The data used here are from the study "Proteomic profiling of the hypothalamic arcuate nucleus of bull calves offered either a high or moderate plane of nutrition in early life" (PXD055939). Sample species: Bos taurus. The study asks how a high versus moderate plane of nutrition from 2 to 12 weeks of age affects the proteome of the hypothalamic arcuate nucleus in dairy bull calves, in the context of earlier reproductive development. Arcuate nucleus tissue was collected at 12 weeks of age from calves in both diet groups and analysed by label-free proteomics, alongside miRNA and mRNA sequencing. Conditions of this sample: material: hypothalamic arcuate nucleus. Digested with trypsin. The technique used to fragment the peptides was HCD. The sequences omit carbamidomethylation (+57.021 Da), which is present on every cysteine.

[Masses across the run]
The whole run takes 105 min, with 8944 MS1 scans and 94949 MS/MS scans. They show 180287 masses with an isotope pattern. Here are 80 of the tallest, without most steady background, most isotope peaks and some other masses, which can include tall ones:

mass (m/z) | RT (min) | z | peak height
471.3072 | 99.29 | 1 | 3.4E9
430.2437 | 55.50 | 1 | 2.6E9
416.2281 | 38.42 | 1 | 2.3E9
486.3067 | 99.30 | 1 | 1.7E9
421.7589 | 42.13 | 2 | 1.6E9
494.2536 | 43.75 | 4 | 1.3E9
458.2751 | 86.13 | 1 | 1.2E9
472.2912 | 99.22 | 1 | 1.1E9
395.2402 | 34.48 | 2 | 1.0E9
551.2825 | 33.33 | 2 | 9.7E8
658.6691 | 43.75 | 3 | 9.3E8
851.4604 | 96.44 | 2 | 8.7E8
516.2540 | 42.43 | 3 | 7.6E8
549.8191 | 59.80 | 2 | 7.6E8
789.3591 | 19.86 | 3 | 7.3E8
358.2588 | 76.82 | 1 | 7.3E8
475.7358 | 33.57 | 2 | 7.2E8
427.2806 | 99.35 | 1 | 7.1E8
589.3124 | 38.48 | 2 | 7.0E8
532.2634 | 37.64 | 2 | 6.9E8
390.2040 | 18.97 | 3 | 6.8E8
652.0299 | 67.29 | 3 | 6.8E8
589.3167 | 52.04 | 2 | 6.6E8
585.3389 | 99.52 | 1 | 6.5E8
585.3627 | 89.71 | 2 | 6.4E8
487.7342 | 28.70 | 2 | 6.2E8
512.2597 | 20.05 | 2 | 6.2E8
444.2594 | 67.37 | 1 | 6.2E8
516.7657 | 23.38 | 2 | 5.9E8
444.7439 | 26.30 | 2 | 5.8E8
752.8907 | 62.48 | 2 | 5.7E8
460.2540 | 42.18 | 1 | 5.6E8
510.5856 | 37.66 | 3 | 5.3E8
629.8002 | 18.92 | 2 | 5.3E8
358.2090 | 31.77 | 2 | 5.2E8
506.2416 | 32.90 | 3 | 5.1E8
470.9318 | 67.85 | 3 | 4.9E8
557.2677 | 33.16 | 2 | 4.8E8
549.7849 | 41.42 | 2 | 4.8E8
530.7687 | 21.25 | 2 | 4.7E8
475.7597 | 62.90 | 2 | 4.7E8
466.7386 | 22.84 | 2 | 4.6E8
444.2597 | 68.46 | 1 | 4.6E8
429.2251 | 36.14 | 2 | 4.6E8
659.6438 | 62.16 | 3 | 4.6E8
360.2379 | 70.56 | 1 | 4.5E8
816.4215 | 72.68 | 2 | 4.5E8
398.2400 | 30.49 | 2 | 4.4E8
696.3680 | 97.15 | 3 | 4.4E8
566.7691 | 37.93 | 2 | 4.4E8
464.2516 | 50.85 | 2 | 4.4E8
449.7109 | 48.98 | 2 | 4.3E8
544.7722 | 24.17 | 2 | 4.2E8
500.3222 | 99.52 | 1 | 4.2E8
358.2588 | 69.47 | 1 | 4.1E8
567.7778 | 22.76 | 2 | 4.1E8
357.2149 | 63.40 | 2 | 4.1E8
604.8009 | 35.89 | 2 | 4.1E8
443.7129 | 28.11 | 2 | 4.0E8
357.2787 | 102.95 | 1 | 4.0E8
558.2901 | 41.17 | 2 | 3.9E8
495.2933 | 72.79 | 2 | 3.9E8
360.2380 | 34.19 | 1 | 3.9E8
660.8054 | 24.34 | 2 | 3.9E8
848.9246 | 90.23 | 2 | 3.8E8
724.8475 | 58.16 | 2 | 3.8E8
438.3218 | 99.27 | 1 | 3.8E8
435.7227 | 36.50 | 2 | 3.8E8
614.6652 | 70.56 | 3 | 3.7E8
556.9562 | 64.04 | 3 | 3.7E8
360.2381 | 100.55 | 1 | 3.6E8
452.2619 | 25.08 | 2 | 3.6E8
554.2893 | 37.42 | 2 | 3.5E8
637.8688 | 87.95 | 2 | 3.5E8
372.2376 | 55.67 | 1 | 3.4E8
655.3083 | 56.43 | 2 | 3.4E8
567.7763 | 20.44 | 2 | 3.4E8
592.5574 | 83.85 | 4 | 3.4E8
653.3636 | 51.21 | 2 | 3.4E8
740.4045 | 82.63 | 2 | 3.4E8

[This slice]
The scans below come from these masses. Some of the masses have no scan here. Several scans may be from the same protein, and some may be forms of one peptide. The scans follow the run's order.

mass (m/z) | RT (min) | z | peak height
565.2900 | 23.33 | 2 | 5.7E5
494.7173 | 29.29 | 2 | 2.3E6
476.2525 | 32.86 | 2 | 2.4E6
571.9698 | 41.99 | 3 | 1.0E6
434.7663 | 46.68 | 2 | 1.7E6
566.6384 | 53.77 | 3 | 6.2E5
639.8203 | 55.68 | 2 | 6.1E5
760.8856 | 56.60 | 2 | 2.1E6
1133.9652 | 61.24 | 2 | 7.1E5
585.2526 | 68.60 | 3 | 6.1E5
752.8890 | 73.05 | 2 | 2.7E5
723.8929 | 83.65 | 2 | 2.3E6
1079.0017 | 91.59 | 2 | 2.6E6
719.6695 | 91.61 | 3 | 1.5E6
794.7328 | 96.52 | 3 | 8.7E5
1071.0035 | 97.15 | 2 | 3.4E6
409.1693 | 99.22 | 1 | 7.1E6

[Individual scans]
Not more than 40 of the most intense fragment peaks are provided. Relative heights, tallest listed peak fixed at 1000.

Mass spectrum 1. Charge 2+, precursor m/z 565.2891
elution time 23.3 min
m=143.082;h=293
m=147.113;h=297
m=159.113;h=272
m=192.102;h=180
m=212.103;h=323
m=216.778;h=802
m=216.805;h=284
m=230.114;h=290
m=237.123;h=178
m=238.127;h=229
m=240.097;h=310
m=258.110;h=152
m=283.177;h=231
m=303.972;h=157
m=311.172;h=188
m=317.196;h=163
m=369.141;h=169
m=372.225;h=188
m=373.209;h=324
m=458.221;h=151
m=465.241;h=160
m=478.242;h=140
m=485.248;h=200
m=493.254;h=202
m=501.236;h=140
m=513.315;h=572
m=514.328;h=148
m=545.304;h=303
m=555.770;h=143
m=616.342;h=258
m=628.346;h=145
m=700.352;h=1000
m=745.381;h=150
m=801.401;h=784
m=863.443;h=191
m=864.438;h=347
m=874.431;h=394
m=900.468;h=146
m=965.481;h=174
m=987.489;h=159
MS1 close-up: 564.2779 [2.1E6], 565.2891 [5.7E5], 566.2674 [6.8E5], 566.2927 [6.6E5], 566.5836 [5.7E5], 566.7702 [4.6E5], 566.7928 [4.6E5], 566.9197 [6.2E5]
Peak identities: {"y1": 147.113, "y3": 373.209, "y6": 700.352, "y7": 801.401, "y8": 900.468, "b2": 143.082, "b3": 230.114, "y9-H2O^2": 485.248, "b3-H2O": 212.103, "b4-H2O": 311.172}
Peptide: AASVTPETPEK [99%]
From: MKI67 FHA domain-interacting nucleolar phosphoprotein (NIFK, Q3SZM1)
Looks chimeric with: EQEEADIAAR (2+), giving b2 258.110, y3 317.196, y5 545.304, y6 616.342, y7 745.381, y8 874.431

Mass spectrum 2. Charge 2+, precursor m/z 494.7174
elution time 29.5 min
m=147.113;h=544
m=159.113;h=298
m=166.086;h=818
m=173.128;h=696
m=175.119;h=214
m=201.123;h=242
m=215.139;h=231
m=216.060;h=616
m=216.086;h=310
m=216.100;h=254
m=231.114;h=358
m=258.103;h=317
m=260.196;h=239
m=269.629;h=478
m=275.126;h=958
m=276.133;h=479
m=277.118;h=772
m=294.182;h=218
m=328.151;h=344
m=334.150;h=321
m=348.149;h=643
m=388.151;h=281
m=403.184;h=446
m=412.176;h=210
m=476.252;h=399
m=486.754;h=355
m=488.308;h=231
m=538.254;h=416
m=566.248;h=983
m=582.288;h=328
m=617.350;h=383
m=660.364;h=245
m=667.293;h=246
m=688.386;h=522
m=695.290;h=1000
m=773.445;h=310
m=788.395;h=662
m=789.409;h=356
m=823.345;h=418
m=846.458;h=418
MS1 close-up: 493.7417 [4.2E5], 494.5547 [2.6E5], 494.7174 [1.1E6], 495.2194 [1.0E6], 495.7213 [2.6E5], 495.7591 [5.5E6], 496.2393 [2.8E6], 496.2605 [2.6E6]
Peak identities: {"y1": 166.086, "b2": 275.126, "b4": 403.184, "b5": 566.248, "b6": 695.290, "b6^2": 348.149, "b7": 823.345, "b7^2": 412.176, "y2-H2O": 276.133, "y2-NH3": 277.118, "b3-H2O": 328.151, "a5": 538.254, "a6": 667.293}
Peptide: HHAGYEQF [99%]
From: Lysosome-associated membrane glycoprotein 2 (LAMP2, G3MXJ5)

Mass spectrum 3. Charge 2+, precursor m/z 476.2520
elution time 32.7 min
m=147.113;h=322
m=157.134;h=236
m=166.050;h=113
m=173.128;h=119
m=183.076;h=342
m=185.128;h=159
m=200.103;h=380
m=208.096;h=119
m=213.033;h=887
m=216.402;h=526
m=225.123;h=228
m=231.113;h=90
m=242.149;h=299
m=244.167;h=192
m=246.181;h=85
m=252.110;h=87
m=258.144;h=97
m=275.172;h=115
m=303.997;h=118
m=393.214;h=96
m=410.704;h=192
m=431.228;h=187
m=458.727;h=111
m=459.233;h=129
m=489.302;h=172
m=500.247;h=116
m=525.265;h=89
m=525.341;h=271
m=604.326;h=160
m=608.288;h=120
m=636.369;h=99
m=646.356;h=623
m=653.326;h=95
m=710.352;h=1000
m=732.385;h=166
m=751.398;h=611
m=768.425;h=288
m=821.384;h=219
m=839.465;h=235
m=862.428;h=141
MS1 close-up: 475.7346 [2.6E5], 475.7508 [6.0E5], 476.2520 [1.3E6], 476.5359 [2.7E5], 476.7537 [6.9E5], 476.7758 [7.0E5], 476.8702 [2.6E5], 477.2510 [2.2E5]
Peak identities: {"y1": 147.113, "y2": 246.181, "y3": 393.214, "y5": 653.326, "y6": 710.352, "b2": 242.149, "y6-CH4SO": 646.356, "y7-NH3": 821.384, "b2-NH3": 225.123}
Peptide: LQGPYM(+15.99)VK [95%]
From: Elongator complex protein 3 (ELP3, Q2KJ61)

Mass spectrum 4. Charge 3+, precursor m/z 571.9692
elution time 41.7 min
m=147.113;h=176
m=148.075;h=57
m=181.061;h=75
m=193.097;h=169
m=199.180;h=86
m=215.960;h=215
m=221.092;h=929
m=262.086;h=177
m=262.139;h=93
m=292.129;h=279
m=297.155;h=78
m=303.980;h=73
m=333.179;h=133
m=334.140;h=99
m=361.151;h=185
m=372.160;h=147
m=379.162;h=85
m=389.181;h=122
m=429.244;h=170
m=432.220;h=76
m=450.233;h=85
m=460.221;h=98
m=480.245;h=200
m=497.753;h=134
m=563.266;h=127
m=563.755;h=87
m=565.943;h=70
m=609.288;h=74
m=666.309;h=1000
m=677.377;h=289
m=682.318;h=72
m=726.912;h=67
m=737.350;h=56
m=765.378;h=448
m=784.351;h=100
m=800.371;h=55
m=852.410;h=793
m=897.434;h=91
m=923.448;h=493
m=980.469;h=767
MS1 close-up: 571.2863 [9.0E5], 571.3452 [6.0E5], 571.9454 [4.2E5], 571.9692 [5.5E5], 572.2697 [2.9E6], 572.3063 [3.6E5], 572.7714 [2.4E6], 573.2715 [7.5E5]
Peak identities: {"y1": 147.113, "y3": 333.179, "y12^2": 677.377, "y13^2": 726.912, "b2": 262.086, "b3": 361.151, "b3-CH4SO": 297.155}
Peptide: NM(+15.99)VPQQALVVREGEK [90%]
From: Sodium/potassium-transporting ATPase subunit alpha-2 (ATP1A2, A2VDL6)
Looks chimeric with: YGASVGEFADK (2+), giving b2 221.092, y2 262.139, b3 292.129, b4 379.162, y4 480.245, y5 609.288, y6 666.309, y7 765.378, y8 852.410, y9 923.448, y10 980.469

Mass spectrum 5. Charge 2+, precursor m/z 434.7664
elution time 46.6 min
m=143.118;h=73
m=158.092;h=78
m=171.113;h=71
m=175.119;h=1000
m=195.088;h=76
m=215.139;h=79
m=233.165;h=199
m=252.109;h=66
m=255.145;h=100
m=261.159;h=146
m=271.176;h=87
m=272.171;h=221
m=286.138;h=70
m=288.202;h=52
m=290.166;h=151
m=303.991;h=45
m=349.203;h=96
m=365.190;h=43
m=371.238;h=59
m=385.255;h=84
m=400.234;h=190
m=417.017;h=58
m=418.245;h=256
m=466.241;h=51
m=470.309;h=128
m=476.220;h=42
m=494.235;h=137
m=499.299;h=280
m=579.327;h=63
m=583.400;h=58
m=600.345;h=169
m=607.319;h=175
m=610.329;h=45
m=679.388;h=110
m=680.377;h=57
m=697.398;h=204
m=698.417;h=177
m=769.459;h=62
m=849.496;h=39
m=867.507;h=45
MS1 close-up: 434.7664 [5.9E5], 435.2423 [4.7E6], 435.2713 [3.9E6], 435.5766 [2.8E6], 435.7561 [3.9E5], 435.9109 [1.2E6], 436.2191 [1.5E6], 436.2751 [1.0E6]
Peak identities: {"y1": 175.119, "y2": 272.171, "y3": 371.238, "y4": 470.309, "y5": 583.400, "y6": 698.417, "y7": 769.459, "b2": 171.113, "b3": 286.138, "y1-NH3": 158.092, "y2-NH3": 255.145, "a2": 143.118}
Peptide: VADIVVPR [99%]
From: Uridine-cytidine kinase (UCKL1, A0AAA9RXF8)
Looks chimeric with: LEGHGLPTNLPR (3+), giving y3 385.255, b5 494.235, y4 499.299, y5 600.345, b6 607.319, y6 697.398, y8 867.507

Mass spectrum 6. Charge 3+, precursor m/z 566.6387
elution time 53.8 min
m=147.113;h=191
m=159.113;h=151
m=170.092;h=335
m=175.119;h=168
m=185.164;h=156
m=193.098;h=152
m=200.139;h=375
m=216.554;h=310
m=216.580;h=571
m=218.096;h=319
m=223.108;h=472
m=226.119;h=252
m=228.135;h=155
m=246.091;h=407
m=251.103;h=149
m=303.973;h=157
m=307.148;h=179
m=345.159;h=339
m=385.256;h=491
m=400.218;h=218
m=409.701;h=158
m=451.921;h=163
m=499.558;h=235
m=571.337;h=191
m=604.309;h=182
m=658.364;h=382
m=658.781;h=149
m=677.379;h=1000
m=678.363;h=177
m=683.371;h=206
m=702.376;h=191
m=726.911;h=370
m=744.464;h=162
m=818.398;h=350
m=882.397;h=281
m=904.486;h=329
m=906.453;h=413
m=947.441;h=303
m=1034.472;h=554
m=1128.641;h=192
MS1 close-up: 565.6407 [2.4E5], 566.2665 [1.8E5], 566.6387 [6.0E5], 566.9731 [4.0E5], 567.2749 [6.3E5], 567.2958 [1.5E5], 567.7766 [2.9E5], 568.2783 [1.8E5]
Relative to scan 4, this peptide measures about 15.99 Da lighter. The peaks in common include that scan's y1, y12^2 and y13^2. Shifted by that mass: scan 4's b2 to 246.091, b3 to 345.159.
Peak identities: {"y1": 147.113, "y10": 1128.641, "y12^2": 677.379, "y12^3": 451.921, "y13^2": 726.911, "b2": 246.091, "b3": 345.159, "b12^2": 683.371, "y7-NH3^2": 400.218, "a2": 218.096}
Peptide: NMVPQQALVVREGEK [90%]
From: Sodium/potassium-transporting ATPase subunit alpha-2 (ATP1A2, A2VDL6)
Looks chimeric with: VSECSWPIR (2+), giving y1 175.119, y3 385.256, y4 571.337, y5 658.364, y6 818.398, y7 947.441, y8 1034.472

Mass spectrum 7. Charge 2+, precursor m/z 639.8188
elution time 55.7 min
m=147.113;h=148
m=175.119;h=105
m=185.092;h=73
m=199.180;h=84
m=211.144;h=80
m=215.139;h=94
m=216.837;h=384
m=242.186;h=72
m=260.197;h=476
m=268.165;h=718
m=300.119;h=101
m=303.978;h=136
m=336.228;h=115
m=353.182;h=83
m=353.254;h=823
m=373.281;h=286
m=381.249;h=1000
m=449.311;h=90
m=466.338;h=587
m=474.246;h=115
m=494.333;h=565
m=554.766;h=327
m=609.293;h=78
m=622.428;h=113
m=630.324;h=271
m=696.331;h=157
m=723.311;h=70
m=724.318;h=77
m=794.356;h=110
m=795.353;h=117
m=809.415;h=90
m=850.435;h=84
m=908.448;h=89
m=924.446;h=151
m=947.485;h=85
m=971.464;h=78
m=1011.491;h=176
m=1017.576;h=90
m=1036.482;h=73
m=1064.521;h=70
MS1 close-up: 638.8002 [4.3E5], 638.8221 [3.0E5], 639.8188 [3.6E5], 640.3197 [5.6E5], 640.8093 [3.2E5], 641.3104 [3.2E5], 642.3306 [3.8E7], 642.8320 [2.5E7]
Peak identities: {"y1": 175.119, "y5": 609.293, "y6": 696.331, "y7": 809.415, "y8": 924.446, "y10^2": 554.766, "b3": 268.165, "PSD internal": 300.119}
Peptide: GLPSDISAAYER [99%]
From: Membrane-type matrix metalloproteinase 1 (MMP15, F1MHG1)

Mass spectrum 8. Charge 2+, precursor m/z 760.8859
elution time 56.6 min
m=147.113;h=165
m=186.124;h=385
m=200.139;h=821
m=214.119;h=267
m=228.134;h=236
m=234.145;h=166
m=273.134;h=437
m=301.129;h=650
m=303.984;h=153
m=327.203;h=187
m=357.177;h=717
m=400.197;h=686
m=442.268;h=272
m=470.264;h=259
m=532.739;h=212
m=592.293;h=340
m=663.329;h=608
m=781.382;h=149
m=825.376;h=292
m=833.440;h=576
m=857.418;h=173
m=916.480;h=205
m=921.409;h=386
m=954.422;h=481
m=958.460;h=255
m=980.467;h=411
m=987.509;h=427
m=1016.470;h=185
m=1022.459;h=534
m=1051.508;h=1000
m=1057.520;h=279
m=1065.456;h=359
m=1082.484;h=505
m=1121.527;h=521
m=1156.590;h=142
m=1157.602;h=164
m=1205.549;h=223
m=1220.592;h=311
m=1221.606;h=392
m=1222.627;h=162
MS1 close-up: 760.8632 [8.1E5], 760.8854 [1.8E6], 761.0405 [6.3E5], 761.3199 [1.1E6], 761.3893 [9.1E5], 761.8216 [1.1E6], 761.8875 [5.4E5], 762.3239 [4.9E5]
Peak identities: {"y1": 147.113, "y2": 234.145, "y6": 592.293, "y7": 663.329, "y9": 833.440, "y10": 980.467, "y11": 1051.508, "y13": 1221.606, "b4": 357.177, "b5": 470.264, "y11-CH4SO": 987.509, "a5": 442.268}
Peptide: ADIGIAM(+15.99)GIAGSDVSK [99%]
From: Sodium/potassium-transporting ATPase subunit alpha-2 (ATP1A2, A2VDL6)
Looks chimeric with: NWVVTGADDM(+15.99)QIR (2+), giving b2 301.129, b3 400.197, y8 921.409, y9 1022.459, y10 1121.527, y11 1220.592

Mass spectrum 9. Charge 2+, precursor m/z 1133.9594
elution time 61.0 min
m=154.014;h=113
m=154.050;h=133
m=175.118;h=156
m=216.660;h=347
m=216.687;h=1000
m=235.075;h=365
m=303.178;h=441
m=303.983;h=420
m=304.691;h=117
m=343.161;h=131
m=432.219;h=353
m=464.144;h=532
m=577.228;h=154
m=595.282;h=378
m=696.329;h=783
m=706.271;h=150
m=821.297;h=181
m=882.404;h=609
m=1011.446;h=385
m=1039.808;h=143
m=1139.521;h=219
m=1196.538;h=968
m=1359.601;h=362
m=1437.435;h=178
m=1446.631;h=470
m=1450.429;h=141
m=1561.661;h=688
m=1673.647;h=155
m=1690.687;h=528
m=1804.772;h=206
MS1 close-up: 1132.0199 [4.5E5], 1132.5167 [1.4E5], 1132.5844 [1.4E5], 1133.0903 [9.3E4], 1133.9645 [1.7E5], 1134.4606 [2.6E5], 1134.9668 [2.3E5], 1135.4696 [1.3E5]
Peak identities: {"y1": 175.118, "y2": 303.178, "y3": 432.219, "y4": 595.282, "y5": 696.329, "y6": 882.404, "y7": 1011.446, "y8": 1139.521, "y9": 1196.538, "y10": 1359.601, "y11": 1446.631, "y12": 1561.661, "y13": 1690.687, "b2": 235.075, "b4": 464.144, "b5": 577.228, "b6": 706.271, "b7": 821.297, "y13-NH3": 1673.647, "NDL internal": 343.161}
Peptide: SM(+15.99)NDLEDSYGQEWTYEQR [99%]
From: Sodium/potassium-transporting ATPase subunit alpha-2 (ATP1A2, A2VDL6)

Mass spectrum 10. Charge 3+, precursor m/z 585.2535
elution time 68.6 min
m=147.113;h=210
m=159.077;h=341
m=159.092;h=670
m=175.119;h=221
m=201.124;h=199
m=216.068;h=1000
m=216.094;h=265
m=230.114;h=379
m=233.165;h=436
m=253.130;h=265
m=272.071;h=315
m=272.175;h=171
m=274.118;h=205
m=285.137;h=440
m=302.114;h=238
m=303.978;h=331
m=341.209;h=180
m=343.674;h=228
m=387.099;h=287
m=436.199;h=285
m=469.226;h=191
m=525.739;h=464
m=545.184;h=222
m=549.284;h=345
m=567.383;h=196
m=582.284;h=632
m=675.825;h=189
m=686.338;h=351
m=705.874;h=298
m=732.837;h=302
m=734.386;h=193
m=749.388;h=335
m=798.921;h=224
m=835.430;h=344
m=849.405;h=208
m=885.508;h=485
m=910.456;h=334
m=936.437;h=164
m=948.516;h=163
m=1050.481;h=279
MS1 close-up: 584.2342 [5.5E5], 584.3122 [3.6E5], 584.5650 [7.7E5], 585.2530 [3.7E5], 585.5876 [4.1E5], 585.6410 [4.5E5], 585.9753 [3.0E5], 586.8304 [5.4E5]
Peak identities: {"y1": 175.119, "y3": 436.199, "y4": 549.284, "y5": 686.338, "y5^2": 343.674, "y6": 849.405, "y7": 936.437, "y8": 1050.481, "y8^2": 525.739, "y9^2": 582.284, "y11^2": 732.837, "b2-H2O": 272.071, "b3-H2O": 387.099, "W immonium": 159.092}
Peptide: ECDWLNSYHLTCR [99%]
From: Xaa-Pro aminopeptidase 1 (XPNPEP1, Q1JPJ2)

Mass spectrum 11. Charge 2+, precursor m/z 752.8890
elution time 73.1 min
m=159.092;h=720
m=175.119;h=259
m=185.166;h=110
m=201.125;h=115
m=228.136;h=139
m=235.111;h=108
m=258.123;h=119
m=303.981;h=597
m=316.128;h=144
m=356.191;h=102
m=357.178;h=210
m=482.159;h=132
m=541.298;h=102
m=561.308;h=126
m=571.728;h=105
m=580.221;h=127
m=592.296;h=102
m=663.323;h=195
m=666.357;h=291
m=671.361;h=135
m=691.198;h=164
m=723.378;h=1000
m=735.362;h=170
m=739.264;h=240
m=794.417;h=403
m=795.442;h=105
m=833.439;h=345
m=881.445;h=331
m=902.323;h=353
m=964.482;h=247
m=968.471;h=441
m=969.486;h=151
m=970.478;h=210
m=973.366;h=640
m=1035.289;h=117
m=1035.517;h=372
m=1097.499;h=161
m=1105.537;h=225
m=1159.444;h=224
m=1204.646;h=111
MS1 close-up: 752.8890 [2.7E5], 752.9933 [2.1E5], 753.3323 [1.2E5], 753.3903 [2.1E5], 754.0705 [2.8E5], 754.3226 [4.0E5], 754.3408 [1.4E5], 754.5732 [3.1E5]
Relative to scan 8, this peptide measures about 15.99 Da lighter. Recurring here: that scan's b4, y6 and y9. Shifted by that mass: that scan's y10 to 964.482, y11 to 1035.517.
Peak identities: {"y6": 592.296, "y9": 833.439, "y10": 964.482, "y11": 1035.517, "b4": 357.178, "b6": 541.298}
Peptide: ADIGIAMGIAGSDVSK [90%]
From: Sodium/potassium-transporting ATPase subunit alpha-2 (ATP1A2, A2VDL6)

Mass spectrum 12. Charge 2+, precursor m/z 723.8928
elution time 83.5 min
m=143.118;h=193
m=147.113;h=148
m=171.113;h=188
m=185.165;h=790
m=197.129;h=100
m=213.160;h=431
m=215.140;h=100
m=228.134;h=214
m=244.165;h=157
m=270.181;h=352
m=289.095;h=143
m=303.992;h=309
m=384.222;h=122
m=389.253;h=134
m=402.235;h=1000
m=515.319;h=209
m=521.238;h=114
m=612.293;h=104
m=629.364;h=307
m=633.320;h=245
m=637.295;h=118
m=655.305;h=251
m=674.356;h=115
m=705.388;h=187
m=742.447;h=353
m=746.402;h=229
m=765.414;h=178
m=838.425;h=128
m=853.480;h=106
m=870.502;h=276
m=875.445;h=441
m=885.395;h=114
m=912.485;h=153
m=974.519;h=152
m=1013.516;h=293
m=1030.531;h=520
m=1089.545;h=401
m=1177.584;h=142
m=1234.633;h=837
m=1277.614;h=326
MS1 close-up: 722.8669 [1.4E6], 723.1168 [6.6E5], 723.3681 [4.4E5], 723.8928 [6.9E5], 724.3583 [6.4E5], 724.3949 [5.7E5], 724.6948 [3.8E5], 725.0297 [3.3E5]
Peak identities: {"y1": 147.113, "y4": 402.235, "y5": 515.319, "y6": 629.364, "y7": 742.447, "y8": 870.502, "y9": 1030.531, "y11": 1234.633, "y12^2": 674.356, "b2": 213.160, "b3": 270.181, "y4-H2O": 384.222, "y8-NH3": 853.480, "y9-NH3": 1013.516, "a2": 185.165, "CQ internal": 289.095}
Peptide: VLGFCQLNLPSAK [99%]
From: Sodium/potassium-transporting ATPase subunit alpha-2 (ATP1A2, A2VDL6)
Looks chimeric with: VAGMDVELTVEER (2+), giving b2 171.113, b3 228.134, y5 633.320, y6 746.402, y7 875.445, y8 974.519, y9 1089.545

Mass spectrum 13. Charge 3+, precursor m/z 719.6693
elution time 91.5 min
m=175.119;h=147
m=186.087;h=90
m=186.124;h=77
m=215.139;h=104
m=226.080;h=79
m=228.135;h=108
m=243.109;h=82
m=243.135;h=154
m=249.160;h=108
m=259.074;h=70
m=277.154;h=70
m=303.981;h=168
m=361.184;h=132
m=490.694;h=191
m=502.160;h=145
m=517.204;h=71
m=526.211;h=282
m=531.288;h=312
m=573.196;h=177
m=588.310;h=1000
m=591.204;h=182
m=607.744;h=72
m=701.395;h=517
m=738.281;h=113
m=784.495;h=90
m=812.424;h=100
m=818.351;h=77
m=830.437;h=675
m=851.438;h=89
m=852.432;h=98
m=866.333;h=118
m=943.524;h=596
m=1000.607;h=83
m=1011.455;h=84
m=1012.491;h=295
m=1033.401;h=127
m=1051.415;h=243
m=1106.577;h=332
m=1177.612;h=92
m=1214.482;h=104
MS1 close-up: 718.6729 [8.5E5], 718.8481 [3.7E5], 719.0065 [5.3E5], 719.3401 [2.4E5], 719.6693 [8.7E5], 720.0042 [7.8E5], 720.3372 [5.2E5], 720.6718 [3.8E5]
Peak identities: {"y1": 175.119, "y3": 361.184, "y5": 531.288, "y6": 588.310, "y7": 701.395, "y8": 830.437, "y9": 943.524, "y10": 1106.577, "y11": 1177.612, "b5": 591.204, "b6": 738.281, "b7": 866.333, "b9": 1051.415, "b10": 1214.482, "y8-H2O": 812.424, "b2-H2O": 259.074, "b4-H2O": 502.160, "b5-H2O": 573.196, "b9-H2O": 1033.401, "NA internal": 186.087, "LE-CO internal": 215.139, "LGG internal": 228.135, "QN internal": 243.109, "LE internal": 243.135, "YL-CO internal": 249.160, "YL internal": 277.154}
Peptide: EM(+15.99)QDAFQNAYLELGGLGER [99%]
From: Sodium/potassium-transporting ATPase subunit alpha-2 (ATP1A2, A2VDL6)

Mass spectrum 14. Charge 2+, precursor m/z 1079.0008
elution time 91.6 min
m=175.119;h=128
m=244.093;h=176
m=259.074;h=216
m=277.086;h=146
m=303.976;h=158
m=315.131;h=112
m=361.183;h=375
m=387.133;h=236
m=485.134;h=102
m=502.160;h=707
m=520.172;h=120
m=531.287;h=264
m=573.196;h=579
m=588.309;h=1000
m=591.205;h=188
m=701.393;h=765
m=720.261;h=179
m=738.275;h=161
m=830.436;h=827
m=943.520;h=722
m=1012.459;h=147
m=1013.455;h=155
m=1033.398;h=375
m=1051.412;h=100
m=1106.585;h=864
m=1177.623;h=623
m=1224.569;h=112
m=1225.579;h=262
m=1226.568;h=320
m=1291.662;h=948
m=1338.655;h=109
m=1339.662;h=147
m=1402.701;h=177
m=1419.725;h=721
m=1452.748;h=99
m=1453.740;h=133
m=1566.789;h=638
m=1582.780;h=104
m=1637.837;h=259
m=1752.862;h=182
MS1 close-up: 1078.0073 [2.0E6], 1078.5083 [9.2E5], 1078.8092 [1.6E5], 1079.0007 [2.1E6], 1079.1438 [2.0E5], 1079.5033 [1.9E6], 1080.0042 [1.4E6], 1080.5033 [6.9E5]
The same neutral mass as scan 13, at another charge and at about the same time. The peaks in common include scan 13's y3, y5, y6, y7, y8, y9, y10 and y11.
Peak identities: {"y1": 175.119, "y3": 361.183, "y5": 531.287, "y6": 588.309, "y7": 701.393, "y8": 830.436, "y9": 943.520, "y10": 1106.585, "y11": 1177.623, "y12": 1291.662, "y13": 1419.725, "y14": 1566.789, "y15": 1637.837, "y16": 1752.862, "b2": 277.086, "b4": 520.172, "b5": 591.205, "b6": 738.275, "b9": 1051.412, "y13-NH3": 1402.701, "b2-H2O": 259.074, "b3-H2O": 387.133, "b4-H2O": 502.160, "b5-H2O": 573.196, "b6-H2O": 720.261, "b9-H2O": 1033.398, "QD internal": 244.093, "QDA internal": 315.131}
Peptide: EM(+15.99)QDAFQNAYLELGGLGER [99%]
From: Sodium/potassium-transporting ATPase subunit alpha-2 (ATP1A2, A2VDL6)

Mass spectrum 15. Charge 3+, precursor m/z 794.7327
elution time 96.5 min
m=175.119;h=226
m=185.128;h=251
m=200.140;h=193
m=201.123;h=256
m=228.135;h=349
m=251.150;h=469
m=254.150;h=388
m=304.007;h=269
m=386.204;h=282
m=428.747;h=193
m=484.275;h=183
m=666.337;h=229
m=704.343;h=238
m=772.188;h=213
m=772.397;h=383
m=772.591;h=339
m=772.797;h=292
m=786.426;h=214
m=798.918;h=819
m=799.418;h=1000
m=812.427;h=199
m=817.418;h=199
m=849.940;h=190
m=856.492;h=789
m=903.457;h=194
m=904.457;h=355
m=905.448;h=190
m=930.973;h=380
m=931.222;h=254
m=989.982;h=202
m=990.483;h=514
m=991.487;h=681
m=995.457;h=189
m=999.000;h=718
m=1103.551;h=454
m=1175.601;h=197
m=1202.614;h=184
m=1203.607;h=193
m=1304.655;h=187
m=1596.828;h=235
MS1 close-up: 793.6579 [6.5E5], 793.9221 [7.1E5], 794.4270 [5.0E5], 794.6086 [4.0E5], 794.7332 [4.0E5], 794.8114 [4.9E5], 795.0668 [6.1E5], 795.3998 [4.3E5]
Peak identities: {"y9": 1103.551, "y10": 1202.614, "y14": 1596.828, "y14^2": 798.918, "y18^2": 999.000, "b4": 386.204, "y18-H2O^2": 989.982, "y18-NH3^2": 990.483, "b3-H2O": 254.150, "PSIVS internal": 484.275, "y14^2 13C": 799.418, "y10 13C": 1203.607}
Peptide: ASLNPSDTPPSIVSEDFLHDLK [60%] or other [40%]
From: Alkylglycerone-phosphate synthase (AGPS, A0A3Q1NBU3), if the peptide is right

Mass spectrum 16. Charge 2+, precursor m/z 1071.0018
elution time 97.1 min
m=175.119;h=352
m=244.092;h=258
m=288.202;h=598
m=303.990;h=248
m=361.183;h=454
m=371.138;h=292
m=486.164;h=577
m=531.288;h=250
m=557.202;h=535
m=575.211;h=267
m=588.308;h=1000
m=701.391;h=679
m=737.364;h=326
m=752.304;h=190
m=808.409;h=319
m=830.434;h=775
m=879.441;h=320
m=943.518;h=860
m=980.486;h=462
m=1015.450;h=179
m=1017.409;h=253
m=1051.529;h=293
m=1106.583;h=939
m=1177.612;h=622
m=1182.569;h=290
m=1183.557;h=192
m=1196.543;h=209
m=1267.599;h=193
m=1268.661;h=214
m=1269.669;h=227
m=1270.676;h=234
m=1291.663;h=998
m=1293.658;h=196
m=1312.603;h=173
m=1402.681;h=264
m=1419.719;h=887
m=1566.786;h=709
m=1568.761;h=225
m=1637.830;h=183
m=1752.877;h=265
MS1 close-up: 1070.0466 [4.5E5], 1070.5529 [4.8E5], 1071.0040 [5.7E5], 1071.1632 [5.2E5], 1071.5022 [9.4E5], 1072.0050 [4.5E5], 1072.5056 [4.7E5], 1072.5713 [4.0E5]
Against scan 13, this peptide measures about 16.00 Da lighter. Recurring here: that scan's y3, y5, y6, y7, y8, y9, y10 and y11. Moved by the same mass: scan 13's b5 to 575.211.
Peak identities: {"y1": 175.119, "y3": 361.183, "y5": 531.288, "y6": 588.308, "y7": 701.391, "y8": 830.434, "y9": 943.518, "y10": 1106.583, "y11": 1177.612, "y12": 1291.663, "y13": 1419.719, "y14": 1566.786, "y15": 1637.830, "b5": 575.211, "y13-NH3": 1402.681, "b3-H2O": 371.138, "b4-H2O": 486.164, "b5-H2O": 557.202, "b9-H2O": 1017.409, "QD internal": 244.092}
Peptide: EMQDAFQNAYLELGGLGER [99%]
From: Sodium/potassium-transporting ATPase subunit alpha-2 (ATP1A2, A2VDL6)

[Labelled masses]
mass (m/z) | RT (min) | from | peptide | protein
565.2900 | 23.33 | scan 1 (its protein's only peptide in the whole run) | AASVTPETPEK | NIFK (rests on one peptide)
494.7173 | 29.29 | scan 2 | HHAGYEQF | LAMP2
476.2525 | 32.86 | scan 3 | LQGPYM(+15.99)VK | ELP3
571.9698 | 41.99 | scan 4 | NM(+15.99)VPQQALVVREGEK | ATP1A2
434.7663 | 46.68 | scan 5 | VADIVVPR | UCKL1
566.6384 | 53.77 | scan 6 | NMVPQQALVVREGEK | ATP1A2
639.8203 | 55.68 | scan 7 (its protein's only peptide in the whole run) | GLPSDISAAYER | MMP15 (rests on one peptide)
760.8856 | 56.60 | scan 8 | ADIGIAM(+15.99)GIAGSDVSK | ATP1A2
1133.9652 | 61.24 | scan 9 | SM(+15.99)NDLEDSYGQEWTYEQR | ATP1A2
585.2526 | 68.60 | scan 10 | ECDWLNSYHLTCR | XPNPEP1
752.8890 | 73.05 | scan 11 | ADIGIAMGIAGSDVSK | ATP1A2
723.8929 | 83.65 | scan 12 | VLGFCQLNLPSAK | ATP1A2
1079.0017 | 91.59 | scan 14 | EM(+15.99)QDAFQNAYLELGGLGER | ATP1A2
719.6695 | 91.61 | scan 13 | EM(+15.99)QDAFQNAYLELGGLGER | ATP1A2
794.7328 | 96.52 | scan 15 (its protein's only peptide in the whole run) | ASLNPSDTPPSIVSEDFLHDLK (uncertain) | AGPS, if the peptide is right (rests on one peptide)
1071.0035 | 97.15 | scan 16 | EMQDAFQNAYLELGGLGER | ATP1A2
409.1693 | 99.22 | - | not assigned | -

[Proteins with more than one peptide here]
- Scans 4, 6, 8, 9, 11, 12, 13, 14 and 16: 5 peptides of Sodium/potassium-transporting ATPase subunit alpha-2 (ATP1A2, A2VDL6). These scans cover residues 161-175, 530-561, 725-740 and 891-908 of its 1020 residues.